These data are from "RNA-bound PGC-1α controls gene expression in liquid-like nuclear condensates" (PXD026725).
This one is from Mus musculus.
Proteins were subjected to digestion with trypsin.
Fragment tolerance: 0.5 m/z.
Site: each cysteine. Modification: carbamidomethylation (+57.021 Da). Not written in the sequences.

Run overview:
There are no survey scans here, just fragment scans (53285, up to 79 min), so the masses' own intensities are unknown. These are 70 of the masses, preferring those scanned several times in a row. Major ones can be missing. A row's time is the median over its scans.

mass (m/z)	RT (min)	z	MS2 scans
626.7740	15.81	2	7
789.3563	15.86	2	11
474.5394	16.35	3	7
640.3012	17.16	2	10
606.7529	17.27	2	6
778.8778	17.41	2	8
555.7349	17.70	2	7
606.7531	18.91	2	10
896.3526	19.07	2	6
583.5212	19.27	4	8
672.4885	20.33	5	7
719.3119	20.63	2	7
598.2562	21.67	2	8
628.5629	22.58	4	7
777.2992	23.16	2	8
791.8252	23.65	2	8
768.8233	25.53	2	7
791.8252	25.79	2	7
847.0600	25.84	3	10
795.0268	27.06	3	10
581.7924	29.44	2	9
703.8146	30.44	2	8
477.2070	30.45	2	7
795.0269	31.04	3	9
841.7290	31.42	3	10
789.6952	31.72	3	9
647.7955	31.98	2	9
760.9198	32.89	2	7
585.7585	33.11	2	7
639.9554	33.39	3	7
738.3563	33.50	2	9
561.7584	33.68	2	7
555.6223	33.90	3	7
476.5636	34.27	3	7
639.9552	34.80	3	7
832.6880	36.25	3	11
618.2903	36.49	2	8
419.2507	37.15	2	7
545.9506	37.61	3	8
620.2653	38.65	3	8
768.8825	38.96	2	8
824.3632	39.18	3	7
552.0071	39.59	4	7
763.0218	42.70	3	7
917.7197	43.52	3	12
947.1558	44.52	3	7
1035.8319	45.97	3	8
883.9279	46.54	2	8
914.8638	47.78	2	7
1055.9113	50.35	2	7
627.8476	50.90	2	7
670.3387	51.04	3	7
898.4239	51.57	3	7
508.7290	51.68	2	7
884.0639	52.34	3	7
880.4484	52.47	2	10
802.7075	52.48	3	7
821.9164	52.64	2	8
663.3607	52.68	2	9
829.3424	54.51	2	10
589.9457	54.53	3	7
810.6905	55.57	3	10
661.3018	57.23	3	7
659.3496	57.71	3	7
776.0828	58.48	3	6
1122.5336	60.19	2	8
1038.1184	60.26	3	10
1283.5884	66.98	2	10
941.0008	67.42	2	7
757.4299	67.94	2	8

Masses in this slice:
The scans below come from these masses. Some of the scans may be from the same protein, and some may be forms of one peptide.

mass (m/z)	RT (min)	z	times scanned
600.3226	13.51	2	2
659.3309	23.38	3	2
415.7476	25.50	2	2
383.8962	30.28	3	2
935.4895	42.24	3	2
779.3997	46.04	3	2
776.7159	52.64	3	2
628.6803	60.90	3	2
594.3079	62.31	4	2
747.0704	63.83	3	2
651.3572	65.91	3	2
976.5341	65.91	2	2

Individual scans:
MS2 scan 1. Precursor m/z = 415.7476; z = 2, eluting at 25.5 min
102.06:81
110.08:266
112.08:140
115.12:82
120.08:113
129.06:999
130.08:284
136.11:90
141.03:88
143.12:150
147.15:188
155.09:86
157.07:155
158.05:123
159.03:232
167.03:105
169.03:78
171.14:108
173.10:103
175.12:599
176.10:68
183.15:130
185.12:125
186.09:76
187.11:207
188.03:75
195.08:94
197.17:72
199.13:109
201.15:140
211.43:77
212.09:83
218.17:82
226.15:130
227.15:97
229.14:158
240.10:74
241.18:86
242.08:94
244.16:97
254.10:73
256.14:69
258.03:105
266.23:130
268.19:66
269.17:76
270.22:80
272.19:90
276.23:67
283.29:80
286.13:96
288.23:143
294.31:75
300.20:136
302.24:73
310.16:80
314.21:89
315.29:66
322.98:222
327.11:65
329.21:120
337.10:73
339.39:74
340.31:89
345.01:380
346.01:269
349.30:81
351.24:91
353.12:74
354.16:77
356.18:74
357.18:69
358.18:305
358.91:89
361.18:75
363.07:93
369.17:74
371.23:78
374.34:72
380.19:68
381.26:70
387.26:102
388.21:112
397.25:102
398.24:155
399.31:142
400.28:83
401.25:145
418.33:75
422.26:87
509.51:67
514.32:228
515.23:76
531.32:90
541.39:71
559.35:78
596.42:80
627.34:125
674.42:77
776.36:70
Leading candidate: unidentified

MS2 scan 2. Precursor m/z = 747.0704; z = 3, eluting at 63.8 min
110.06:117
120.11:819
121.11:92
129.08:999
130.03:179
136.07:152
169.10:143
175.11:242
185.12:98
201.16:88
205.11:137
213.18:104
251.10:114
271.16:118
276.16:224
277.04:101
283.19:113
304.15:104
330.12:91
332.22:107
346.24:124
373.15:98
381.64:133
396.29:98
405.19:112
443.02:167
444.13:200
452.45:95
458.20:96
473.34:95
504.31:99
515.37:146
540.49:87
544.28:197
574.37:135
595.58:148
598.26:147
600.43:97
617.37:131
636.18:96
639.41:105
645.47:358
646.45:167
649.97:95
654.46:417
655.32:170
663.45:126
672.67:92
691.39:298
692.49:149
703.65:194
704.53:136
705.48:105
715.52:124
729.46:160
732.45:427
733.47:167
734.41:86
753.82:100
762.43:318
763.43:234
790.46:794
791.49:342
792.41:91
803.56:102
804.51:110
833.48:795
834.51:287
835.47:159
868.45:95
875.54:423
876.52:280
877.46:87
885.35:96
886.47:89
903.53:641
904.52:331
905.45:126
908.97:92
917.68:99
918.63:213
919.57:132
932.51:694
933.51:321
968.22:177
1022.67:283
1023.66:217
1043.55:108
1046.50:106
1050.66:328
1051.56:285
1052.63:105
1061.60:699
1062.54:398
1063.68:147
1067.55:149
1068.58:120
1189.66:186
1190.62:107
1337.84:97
Leading candidate: MRGQAFVIFKEVTSATNALR
Est. probability: 99%
Annotated peaks: 120.11 = F immonium, 175.11 = y1, 271.16 = b2-NH3 or y2-NH3, 346.24 = b6 2+, 452.45 = b8 2+, 473.34 = y4, 544.28 = b5, 574.37 = y5, 595.58 = y11 2+, 645.47 = y6, 646.45 = y6 iso1, 654.46 = b11 2+, 691.39 = b6, 692.49 = b6 iso1, 732.45 = y7, 733.47 = y7 iso1, 762.43 = a7, 790.46 = b7, 791.49 = b7 iso1, 833.48 = y8, 834.51 = y8 iso1, 903.53 = b8, 904.52 = b8 iso1, 932.51 = y9, 933.51 = y9 iso1, 1050.66 = b9, 1061.60 = y10, 1062.54 = y10 iso1, 1189.66 = y11, 1190.62 = y11 iso1

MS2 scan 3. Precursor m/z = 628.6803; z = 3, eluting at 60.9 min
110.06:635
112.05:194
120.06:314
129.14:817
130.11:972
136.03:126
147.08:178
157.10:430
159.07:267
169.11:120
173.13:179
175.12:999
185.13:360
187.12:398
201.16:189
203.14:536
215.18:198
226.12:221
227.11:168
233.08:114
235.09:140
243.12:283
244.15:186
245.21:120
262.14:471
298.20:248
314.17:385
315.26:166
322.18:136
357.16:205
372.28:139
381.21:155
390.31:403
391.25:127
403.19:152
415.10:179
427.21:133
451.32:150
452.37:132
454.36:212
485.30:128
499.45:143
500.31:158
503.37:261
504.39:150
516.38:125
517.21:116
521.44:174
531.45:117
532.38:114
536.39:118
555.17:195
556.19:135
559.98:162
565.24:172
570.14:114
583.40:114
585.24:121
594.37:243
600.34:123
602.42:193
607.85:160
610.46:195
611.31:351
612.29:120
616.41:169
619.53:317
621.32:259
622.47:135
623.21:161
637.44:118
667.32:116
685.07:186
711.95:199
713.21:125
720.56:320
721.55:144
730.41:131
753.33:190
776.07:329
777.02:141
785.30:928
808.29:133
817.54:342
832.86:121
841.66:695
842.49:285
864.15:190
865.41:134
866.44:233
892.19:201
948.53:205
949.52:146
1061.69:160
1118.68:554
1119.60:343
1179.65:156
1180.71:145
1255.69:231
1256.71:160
Leading candidate: TTIEAIHGLMSQVIKDK
Est. probability: 99%
Annotated peaks: 110.06 = H immonium, 129.14 = y1-H2O, 130.11 = y1-NH3, 147.08 = y1, 175.12 = a2, 185.13 = b2-H2O, 203.14 = b2, 262.14 = y2, 298.20 = b3-H2O, 372.28 = y3-H2O, 390.31 = y3, 391.25 = y3 iso1, 503.37 = y4, 516.38 = b5, 531.45 = y9 2+, 559.98 = y10 2+, 602.42 = y5, 685.07 = y12 2+, 720.56 = y13 2+, 730.41 = y6, 785.30 = y14 2+, 817.54 = y7, 841.66 = y15 2+, 892.19 = y16 2+, 948.53 = y8, 949.52 = y8 iso1, 1061.69 = y9, 1118.68 = y10, 1119.60 = y10 iso1, 1255.69 = y11, 1256.71 = y11 iso1

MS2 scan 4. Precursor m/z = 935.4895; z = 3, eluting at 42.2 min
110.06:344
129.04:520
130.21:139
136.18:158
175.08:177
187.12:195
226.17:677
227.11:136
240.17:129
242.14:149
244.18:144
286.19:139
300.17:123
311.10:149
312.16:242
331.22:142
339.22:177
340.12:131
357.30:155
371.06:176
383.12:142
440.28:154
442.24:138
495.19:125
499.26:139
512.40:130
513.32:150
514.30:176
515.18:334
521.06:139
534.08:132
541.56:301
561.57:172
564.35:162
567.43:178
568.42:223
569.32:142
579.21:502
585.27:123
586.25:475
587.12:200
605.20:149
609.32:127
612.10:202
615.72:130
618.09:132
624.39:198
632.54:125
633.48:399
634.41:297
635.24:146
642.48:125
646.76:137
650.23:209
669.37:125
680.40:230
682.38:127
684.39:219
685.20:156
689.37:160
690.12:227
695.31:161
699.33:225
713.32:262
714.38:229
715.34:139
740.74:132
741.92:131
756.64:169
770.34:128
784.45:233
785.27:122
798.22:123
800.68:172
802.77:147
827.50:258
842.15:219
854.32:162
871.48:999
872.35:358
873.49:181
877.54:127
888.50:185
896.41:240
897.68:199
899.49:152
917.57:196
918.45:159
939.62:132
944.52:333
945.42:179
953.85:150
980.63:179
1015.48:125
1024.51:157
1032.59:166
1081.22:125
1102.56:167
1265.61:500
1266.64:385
Leading candidate: DKPKLSASEALGSAALPSHSSAISQHSK
Est. probability: 99%
Annotated peaks: 110.06 = H immonium, 129.04 = y1-H2O, 226.17 = b2-H2O or b4-H2O 2+, 244.18 = b2, 499.26 = y4, 514.30 = b10 2+ or b16 3+, 541.56 = y10 2+, 564.35 = b5-H2O, 586.25 = y5, 587.12 = y5 iso1, 633.48 = y12 2+, 669.37 = b6, 682.38 = y6-NH3, 699.33 = y6, 770.34 = y7 or b16 2+, 827.50 = b8, 944.52 = y9, 945.42 = y9 iso1, 1265.61 = y12, 1266.64 = y12 iso1

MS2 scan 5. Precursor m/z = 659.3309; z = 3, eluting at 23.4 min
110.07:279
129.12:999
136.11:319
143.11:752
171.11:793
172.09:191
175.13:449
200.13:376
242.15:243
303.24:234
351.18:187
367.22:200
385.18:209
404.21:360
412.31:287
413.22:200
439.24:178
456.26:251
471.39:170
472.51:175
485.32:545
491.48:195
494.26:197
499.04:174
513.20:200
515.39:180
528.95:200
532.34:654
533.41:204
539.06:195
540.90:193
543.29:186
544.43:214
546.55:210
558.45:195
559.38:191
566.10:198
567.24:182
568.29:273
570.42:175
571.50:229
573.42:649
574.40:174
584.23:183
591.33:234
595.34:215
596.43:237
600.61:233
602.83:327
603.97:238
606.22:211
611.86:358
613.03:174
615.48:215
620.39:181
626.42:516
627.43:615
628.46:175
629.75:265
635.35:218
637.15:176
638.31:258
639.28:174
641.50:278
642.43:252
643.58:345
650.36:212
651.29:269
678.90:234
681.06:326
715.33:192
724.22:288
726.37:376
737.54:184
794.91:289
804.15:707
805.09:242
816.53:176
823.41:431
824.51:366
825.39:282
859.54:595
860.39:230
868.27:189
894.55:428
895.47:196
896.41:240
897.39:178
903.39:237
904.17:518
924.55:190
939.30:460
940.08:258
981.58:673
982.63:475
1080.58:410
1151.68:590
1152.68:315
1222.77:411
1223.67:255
Leading candidate: VAAQCSHAAVSAYKQTQR
Est. probability: 99%
Annotated peaks: 110.07 = H immonium, 136.11 = Y immonium, 143.11 = a2, 171.11 = b2, 175.13 = y1, 242.15 = b3, 303.24 = y2, 404.21 = y3, 412.31 = y6 2+, 491.48 = y8 2+, 513.20 = b5-NH3, 532.34 = y4, 533.41 = y4 iso1, 540.90 = y9 2+, 602.83 = y16 3+ or y11-H2O 2+, 611.86 = y11 2+, 626.42 = y17 3+, 724.22 = y13 2+, 804.15 = y14 2+, 823.41 = y6, 868.27 = y15 2+, 894.55 = y7, 895.47 = y7 iso1, 896.41 = b9, 903.39 = y16 2+, 939.30 = y17 2+, 981.58 = y8, 982.63 = y8 iso1, 1080.58 = y9, 1151.68 = y10, 1152.68 = y10 iso1, 1222.77 = y11, 1223.67 = y11 iso1

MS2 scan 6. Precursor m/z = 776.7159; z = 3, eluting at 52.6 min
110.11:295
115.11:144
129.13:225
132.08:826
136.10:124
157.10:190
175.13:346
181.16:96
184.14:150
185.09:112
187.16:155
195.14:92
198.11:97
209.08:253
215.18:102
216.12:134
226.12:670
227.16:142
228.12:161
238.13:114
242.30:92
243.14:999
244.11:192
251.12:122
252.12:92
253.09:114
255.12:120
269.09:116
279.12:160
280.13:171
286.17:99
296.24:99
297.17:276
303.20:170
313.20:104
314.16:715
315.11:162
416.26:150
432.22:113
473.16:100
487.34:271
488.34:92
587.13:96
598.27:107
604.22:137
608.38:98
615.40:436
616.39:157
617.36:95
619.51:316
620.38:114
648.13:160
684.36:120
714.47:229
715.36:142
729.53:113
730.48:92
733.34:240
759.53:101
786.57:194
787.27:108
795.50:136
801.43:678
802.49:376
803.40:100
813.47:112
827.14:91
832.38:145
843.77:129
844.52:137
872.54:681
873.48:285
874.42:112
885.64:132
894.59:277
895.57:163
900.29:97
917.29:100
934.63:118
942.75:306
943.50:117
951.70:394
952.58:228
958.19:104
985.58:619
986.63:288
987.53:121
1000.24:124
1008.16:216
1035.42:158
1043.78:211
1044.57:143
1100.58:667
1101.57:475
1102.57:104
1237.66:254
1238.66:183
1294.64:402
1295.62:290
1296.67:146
Leading candidate: NQALNTDNYGHDLASVQALQR
Est. probability: 99%
Annotated peaks: 110.11 = H immonium, 136.10 = Y immonium, 157.10 = y1-H2O, 175.13 = y1, 226.12 = b2-NH3, 243.14 = b2, 286.17 = a3 or y2-NH3, 297.17 = b3-NH3, 303.20 = y2, 314.16 = b3, 416.26 = y3, 487.34 = y4, 488.34 = y4 iso1, 615.40 = y5, 616.39 = y5 iso1, 619.51 = y11 2+, 648.13 = y12 2+, 714.47 = y6, 729.53 = y13 2+, 786.57 = y14 2+, 801.43 = y7, 802.49 = y7 iso1, 872.54 = y8, 873.48 = y8 iso1, 894.59 = y16 2+, 951.70 = y17 2+, 985.58 = y9, 986.63 = y9 iso1, 1008.16 = y18 2+, 1043.78 = y19 2+, 1100.58 = y10, 1101.57 = y10 iso1, 1237.66 = y11, 1238.66 = y11 iso1, 1294.64 = y12, 1295.62 = y12 iso1

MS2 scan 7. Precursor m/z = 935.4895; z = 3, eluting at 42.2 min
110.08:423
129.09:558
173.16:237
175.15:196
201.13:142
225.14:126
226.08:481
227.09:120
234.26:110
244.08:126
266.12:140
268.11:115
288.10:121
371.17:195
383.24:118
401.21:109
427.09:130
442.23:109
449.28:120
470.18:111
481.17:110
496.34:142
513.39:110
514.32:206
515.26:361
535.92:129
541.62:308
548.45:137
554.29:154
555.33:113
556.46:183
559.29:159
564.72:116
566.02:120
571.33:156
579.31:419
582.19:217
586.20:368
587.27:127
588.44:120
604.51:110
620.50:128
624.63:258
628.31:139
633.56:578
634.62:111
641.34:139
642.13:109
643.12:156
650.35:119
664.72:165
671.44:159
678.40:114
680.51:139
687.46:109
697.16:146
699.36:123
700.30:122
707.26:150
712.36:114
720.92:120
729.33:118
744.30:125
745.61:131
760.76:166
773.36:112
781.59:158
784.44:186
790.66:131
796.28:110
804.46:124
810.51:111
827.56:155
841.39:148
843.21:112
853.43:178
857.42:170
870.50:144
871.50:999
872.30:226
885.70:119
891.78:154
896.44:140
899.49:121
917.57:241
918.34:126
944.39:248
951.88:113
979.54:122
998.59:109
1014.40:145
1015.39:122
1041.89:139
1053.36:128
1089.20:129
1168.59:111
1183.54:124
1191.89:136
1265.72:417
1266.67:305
The same precursor as scan 4 and at about the same time. Recurring here: that scan's b2, y5, y6, y9, y12 and y12 2+.
Leading candidate: DKPKLSASEALGSAALPSHSSAISQHSK
Est. probability: 99%
Annotated peaks: 110.08 = H immonium, 129.09 = y1-H2O, 226.08 = b2-H2O, 244.08 = b2, 371.17 = y3, 481.17 = y4-H2O, 554.29 = a5, 586.20 = y5, 587.27 = y5 iso1, 633.56 = y12 2+, 641.34 = a6, 678.40 = b14 2+, 699.36 = y6, 760.76 = y15 2+, 804.46 = y16 2+, 857.42 = y8, 944.39 = y9, 1168.59 = y11 or y24 2+, 1265.72 = y12, 1266.67 = y12 iso1

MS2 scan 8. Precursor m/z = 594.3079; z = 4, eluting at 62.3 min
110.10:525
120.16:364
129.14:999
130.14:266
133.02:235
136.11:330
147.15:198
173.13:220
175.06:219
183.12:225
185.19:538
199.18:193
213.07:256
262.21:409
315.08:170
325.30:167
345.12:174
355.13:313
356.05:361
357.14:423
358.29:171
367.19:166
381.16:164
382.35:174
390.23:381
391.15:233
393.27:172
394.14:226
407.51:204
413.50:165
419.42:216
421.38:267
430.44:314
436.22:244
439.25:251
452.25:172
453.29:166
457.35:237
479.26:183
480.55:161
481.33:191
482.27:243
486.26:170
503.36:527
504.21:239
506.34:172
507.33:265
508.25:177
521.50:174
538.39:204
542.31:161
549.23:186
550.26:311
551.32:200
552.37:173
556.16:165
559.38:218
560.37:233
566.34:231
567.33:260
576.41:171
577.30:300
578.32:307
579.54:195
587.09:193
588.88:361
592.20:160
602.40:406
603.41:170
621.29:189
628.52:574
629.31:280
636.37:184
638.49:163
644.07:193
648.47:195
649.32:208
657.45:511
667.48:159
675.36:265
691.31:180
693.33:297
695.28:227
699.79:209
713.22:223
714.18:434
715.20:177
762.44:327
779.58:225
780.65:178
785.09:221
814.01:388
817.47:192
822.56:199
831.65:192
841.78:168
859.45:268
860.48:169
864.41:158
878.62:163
Compared with scan 3, the neutral mass is about 490.18 Da heavier. Recurring here: that scan's y1, y2, y3, y4, y5, y7, y14 2+ and y15 2+. Shifted by that mass: that scan's b2 to 693.33 (b6 here).
Leading candidate: DSCKTTIEAIHGLMSQVIKDK
Est. probability: 99%
Annotated peaks: 110.10 = H immonium, 129.14 = y1-H2O, 147.15 = y1, 175.06 = a2, 262.21 = y2, 345.12 = b3-H2O, 390.23 = y3, 503.36 = y4, 504.21 = y4 iso1, 592.20 = b5, 602.40 = y5, 603.41 = y5 iso1, 628.52 = y11 2+, 657.45 = b12 2+, 693.33 = b6, 714.18 = b13 2+, 779.58 = b14 2+, 785.09 = y14 2+, 817.47 = y7, 841.78 = y15 2+

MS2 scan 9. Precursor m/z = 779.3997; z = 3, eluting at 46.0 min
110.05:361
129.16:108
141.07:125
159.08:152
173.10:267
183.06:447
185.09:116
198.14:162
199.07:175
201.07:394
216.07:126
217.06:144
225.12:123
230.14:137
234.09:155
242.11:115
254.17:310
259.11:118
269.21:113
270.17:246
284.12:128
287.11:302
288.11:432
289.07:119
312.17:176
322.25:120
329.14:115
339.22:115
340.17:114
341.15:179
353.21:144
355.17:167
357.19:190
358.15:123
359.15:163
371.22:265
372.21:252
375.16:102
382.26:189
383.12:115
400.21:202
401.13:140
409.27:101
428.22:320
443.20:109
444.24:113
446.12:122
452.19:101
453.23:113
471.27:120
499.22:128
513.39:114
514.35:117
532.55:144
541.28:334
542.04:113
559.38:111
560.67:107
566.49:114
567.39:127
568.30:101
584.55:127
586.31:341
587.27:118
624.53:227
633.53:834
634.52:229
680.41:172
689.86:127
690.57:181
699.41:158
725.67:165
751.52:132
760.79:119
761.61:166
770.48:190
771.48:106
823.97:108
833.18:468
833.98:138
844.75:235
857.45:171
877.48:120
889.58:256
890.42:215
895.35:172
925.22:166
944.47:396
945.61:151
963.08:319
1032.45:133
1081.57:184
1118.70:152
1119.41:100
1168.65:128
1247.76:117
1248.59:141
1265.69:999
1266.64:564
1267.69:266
Relative to scan 4, the neutral mass is about 468.27 Da lighter. Shared peaks include scan 4's y4, y5, y6, y9, y12 and y12 2+. Shifted by that mass: that scan's b6 to 201.07 (b2 here), b8 to 359.15 (b4 here).
Leading candidate: LSASEALGSAALPSHSSAISQHSK
Est. probability: 99%
Annotated peaks: 110.05 = H immonium, 129.16 = y1-H2O, 173.10 = a2, 183.06 = b2-H2O, 201.07 = b2, 234.09 = y2, 254.17 = b3-H2O, 341.15 = b4-H2O, 353.21 = y3-H2O, 359.15 = b4, 371.22 = y3, 499.22 = y4, 541.28 = b6-H2O or y10 2+, 559.38 = b6, 586.31 = y5, 587.27 = y5 iso1, 633.53 = y12 2+, 689.86 = y13 2+, 699.41 = y6, 725.67 = y14 2+, 770.48 = y7, 771.48 = y7 iso1, 833.18 = y17 2+, 857.45 = y8, 889.58 = y18 2+, 925.22 = y19 2+, 944.47 = y9, 945.61 = y9 iso1, 1081.57 = y10, 1168.65 = b13 or y11, 1265.69 = y12, 1266.64 = y12 iso1

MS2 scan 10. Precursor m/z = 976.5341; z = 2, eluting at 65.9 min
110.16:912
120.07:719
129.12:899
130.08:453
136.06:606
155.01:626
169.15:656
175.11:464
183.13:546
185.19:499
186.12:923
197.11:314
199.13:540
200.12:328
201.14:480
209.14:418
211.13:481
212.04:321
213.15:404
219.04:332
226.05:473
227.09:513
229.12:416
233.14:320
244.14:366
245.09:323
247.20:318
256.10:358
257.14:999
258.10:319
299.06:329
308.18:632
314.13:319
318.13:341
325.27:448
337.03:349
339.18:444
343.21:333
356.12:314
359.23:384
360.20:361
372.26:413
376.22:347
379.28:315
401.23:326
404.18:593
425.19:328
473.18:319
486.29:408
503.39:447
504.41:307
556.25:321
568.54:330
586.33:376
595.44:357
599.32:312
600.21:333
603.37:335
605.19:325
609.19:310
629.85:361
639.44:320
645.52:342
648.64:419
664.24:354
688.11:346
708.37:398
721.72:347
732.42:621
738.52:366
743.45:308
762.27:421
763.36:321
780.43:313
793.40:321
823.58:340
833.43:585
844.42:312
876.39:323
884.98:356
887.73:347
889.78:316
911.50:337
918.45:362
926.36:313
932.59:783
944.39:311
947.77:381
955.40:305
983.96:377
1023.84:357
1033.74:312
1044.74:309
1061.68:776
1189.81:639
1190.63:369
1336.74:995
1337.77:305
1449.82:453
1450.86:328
Compared with scan 2, the neutral mass is about 287.14 Da lighter. Recurring here: scan 2's y4, y6, y7, y8, y9, y10, y11 and y11 2+. Shifted by that mass: scan 2's b5 to 257.14 (b3 here), b6 to 404.18 (b4 here), b7 to 503.39 (b5 here).
Leading candidate: GQAFVIFKEVTSATNALR
Est. probability: 99%
Annotated peaks: 120.07 = F immonium, 175.11 = y1, 186.12 = b2, 229.12 = a3, 257.14 = b3, 359.23 = y3, 404.18 = b4, 473.18 = y4, 486.29 = b5-NH3, 503.39 = b5, 595.44 = y11 2+, 599.32 = b6-NH3, 645.52 = y6, 732.42 = y7, 833.43 = y8, 932.59 = y9, 1061.68 = y10, 1189.81 = y11, 1190.63 = y11 iso1, 1336.74 = y12, 1337.77 = y12 iso1, 1449.82 = y13, 1450.86 = y13 iso1

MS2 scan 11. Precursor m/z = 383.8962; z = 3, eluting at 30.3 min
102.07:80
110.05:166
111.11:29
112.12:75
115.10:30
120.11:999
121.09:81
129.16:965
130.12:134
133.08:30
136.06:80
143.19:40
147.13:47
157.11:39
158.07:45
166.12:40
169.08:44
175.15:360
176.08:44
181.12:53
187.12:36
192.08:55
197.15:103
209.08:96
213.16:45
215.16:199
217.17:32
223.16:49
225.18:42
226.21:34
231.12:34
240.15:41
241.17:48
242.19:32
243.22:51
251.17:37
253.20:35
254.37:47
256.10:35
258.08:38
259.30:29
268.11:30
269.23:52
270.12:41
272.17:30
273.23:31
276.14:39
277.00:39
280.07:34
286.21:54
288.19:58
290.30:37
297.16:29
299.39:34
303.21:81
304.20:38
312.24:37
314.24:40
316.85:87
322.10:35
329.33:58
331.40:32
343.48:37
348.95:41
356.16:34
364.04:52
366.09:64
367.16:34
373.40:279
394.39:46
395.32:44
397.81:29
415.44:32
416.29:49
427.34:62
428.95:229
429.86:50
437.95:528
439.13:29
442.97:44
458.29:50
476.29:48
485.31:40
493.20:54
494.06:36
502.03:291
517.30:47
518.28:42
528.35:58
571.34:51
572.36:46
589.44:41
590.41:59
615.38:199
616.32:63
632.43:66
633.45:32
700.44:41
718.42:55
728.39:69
Leading candidate: FKELSTLRR
Est. probability: 98%
Annotated peaks: 120.11 = F immonium, 175.15 = y1, 276.14 = b2, 303.21 = b5 2+, 316.85 = y5 2+, 373.40 = y6 2+, 428.95 = y7-H2O 2+, 437.95 = y7 2+, 502.03 = y8 2+, 615.38 = y5-NH3, 616.32 = y5-NH3 iso1, 632.43 = y5, 633.45 = y5 iso1

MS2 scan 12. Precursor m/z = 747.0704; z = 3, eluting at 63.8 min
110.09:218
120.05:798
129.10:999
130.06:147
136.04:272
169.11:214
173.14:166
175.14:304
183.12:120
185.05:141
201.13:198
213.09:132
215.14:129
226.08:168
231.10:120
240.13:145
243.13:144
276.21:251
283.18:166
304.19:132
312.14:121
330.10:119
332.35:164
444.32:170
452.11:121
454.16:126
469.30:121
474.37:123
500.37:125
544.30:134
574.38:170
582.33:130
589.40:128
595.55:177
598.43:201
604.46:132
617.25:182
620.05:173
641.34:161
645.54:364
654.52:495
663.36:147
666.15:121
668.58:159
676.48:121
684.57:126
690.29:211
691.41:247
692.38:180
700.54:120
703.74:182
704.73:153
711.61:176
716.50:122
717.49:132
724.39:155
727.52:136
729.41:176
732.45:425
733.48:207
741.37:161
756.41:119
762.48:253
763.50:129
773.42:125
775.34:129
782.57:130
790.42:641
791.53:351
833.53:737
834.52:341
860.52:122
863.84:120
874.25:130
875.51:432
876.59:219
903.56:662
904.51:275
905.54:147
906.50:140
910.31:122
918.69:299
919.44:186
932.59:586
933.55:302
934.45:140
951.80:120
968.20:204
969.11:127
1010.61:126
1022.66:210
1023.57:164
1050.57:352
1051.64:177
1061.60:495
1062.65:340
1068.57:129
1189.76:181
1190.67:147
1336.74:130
The same precursor as scan 2 and at about the same time. Shared peaks include scan 2's y1, y5, y7, y8, y9, y10, y11 and y11 2+.
Leading candidate: MRGQAFVIFKEVTSATNALR
Est. probability: 99%
Annotated peaks: 120.05 = F immonium, 173.14 = b3 2+, 175.14 = y1, 544.30 = b5, 574.38 = y5, 595.55 = y11 2+, 645.54 = y6 or b11-H2O 2+, 654.52 = b11 2+, 663.36 = a6, 691.41 = b6, 732.45 = y7, 733.48 = y7 iso1, 741.37 = prec-H2O 3+, 762.48 = a7, 773.42 = b7-NH3, 775.34 = y14 2+, 790.42 = b7, 791.53 = b7 iso1, 833.53 = y8, 834.52 = y8 iso1, 903.56 = b8, 904.51 = b8 iso1, 932.59 = y9, 933.55 = y9 iso1, 1022.66 = a9, 1050.57 = b9, 1051.64 = b9 iso1, 1061.60 = y10, 1062.65 = y10 iso1, 1189.76 = y11, 1190.67 = y11 iso1, 1336.74 = y12

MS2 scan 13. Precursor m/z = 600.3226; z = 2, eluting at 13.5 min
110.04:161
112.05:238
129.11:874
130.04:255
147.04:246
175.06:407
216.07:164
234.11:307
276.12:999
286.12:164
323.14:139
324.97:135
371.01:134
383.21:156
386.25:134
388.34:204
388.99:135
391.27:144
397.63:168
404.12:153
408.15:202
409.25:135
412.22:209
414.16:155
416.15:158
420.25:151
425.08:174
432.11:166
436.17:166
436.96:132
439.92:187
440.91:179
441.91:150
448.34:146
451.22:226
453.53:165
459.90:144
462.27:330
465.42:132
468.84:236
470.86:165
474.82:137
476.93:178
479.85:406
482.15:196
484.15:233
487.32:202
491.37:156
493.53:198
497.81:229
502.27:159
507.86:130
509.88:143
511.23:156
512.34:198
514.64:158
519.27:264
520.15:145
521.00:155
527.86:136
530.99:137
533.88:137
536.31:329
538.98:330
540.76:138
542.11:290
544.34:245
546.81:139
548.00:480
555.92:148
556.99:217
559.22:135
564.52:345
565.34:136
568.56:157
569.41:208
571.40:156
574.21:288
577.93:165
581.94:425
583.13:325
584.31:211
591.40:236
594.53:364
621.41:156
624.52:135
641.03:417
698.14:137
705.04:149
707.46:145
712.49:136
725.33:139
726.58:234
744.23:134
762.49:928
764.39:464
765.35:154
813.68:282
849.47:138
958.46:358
Leading candidate: LKGHGSEASVSK
Est. probability: 99%
Annotated peaks: 110.04 = H immonium, 129.11 = y1-H2O, 147.04 = y1, 234.11 = y2, 420.25 = y4, 436.17 = b4, 479.85 = y10 2+, 491.37 = y5, 591.40 = prec-H2O 2+, 707.46 = y7, 764.39 = y8, 765.35 = y8 iso1, 849.47 = b9-H2O, 958.46 = y10

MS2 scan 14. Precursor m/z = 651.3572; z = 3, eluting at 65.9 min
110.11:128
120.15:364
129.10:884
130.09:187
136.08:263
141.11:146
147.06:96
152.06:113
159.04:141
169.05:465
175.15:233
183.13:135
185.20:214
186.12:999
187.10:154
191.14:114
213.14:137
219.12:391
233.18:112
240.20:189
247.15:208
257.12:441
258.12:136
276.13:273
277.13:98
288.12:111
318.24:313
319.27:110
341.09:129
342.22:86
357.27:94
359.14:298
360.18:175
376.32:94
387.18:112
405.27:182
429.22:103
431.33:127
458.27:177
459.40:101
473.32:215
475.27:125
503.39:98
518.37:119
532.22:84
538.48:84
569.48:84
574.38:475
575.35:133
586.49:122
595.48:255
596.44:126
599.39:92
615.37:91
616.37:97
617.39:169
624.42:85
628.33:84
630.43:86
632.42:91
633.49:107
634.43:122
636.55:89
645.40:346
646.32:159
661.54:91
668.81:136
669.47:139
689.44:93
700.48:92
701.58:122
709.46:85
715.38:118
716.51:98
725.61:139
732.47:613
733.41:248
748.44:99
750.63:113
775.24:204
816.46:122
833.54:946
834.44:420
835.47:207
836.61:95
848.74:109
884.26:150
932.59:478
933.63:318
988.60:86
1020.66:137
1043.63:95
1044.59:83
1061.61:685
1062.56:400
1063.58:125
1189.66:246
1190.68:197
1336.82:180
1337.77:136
The same neutral mass as scan 10, at another charge and at about the same time. The peaks in common include scan 10's y6, y7, y8, y9, y10, y11, y11 2+ and y12.
Leading candidate: GQAFVIFKEVTSATNALR
Est. probability: 99%
Annotated peaks: 120.15 = F immonium, 129.10 = b3 2+, 169.05 = b2-NH3, 175.15 = y1, 186.12 = b2, 257.12 = b3, 359.14 = y3, 387.18 = b4-NH3, 473.32 = y4, 475.27 = a5, 503.39 = b5, 574.38 = y5, 575.35 = y5 iso1, 595.48 = y11 2+, 599.39 = b6-NH3, 616.37 = b6, 628.33 = y6-NH3, 645.40 = y6, 646.32 = y6 iso1, 668.81 = y12 2+, 715.38 = y7-NH3, 725.61 = y13 2+, 732.47 = y7, 733.41 = y7 iso1, 775.24 = y14 2+, 816.46 = y8-NH3, 833.54 = y8, 834.44 = y8 iso1, 848.74 = y15 2+, 884.26 = y16 2+, 932.59 = y9, 933.63 = y9 iso1, 1020.66 = b9, 1061.61 = y10, 1062.56 = y10 iso1, 1189.66 = y11, 1190.68 = y11 iso1, 1336.82 = y12, 1337.77 = y12 iso1

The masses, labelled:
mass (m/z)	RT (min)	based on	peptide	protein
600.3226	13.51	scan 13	LKGHGSEASVSK	Luzp1
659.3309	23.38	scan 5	VAAQCSHAAVSAYKQTQR	Ptrh2
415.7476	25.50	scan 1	unlabelled	-
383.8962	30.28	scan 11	FKELSTLRR	Sptan1
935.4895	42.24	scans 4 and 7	DKPKLSASEALGSAALPSHSSAISQHSK	Kgd4
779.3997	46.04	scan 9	LSASEALGSAALPSHSSAISQHSK	Kgd4
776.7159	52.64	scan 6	NQALNTDNYGHDLASVQALQR	Sptan1
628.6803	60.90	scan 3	TTIEAIHGLMSQVIKDK	Cops5
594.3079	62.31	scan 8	DSCKTTIEAIHGLMSQVIKDK	Cops5
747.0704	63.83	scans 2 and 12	MRGQAFVIFKEVTSATNALR	Snrpa
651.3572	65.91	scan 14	GQAFVIFKEVTSATNALR	Snrpa
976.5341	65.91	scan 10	GQAFVIFKEVTSATNALR	Snrpa

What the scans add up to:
- Scans 2, 10, 12 and 14: 2 peptides of U1 small nuclear ribonucleoprotein A (Snrpa, Q62189). These scans cover residues 57-76 of its 287 residues.
- Scans 3 and 8: 2 peptides of COP9 signalosome complex subunit 5 (Cops5, O35864). These scans cover residues 306-326 of its 334 residues.
- Scans 4, 7 and 9: 2 peptides of Alpha-ketoglutarate dehydrogenase component 4 (Kgd4, Q9CQX8). These scans cover residues 29-56 of its 102 residues.
- Scans 6 and 11: 2 peptides of Spectrin alpha chain, non-erythrocytic 1 (Sptan1, P16546). These scans cover residues 29-37 and 1253-1273 of its 2472 residues.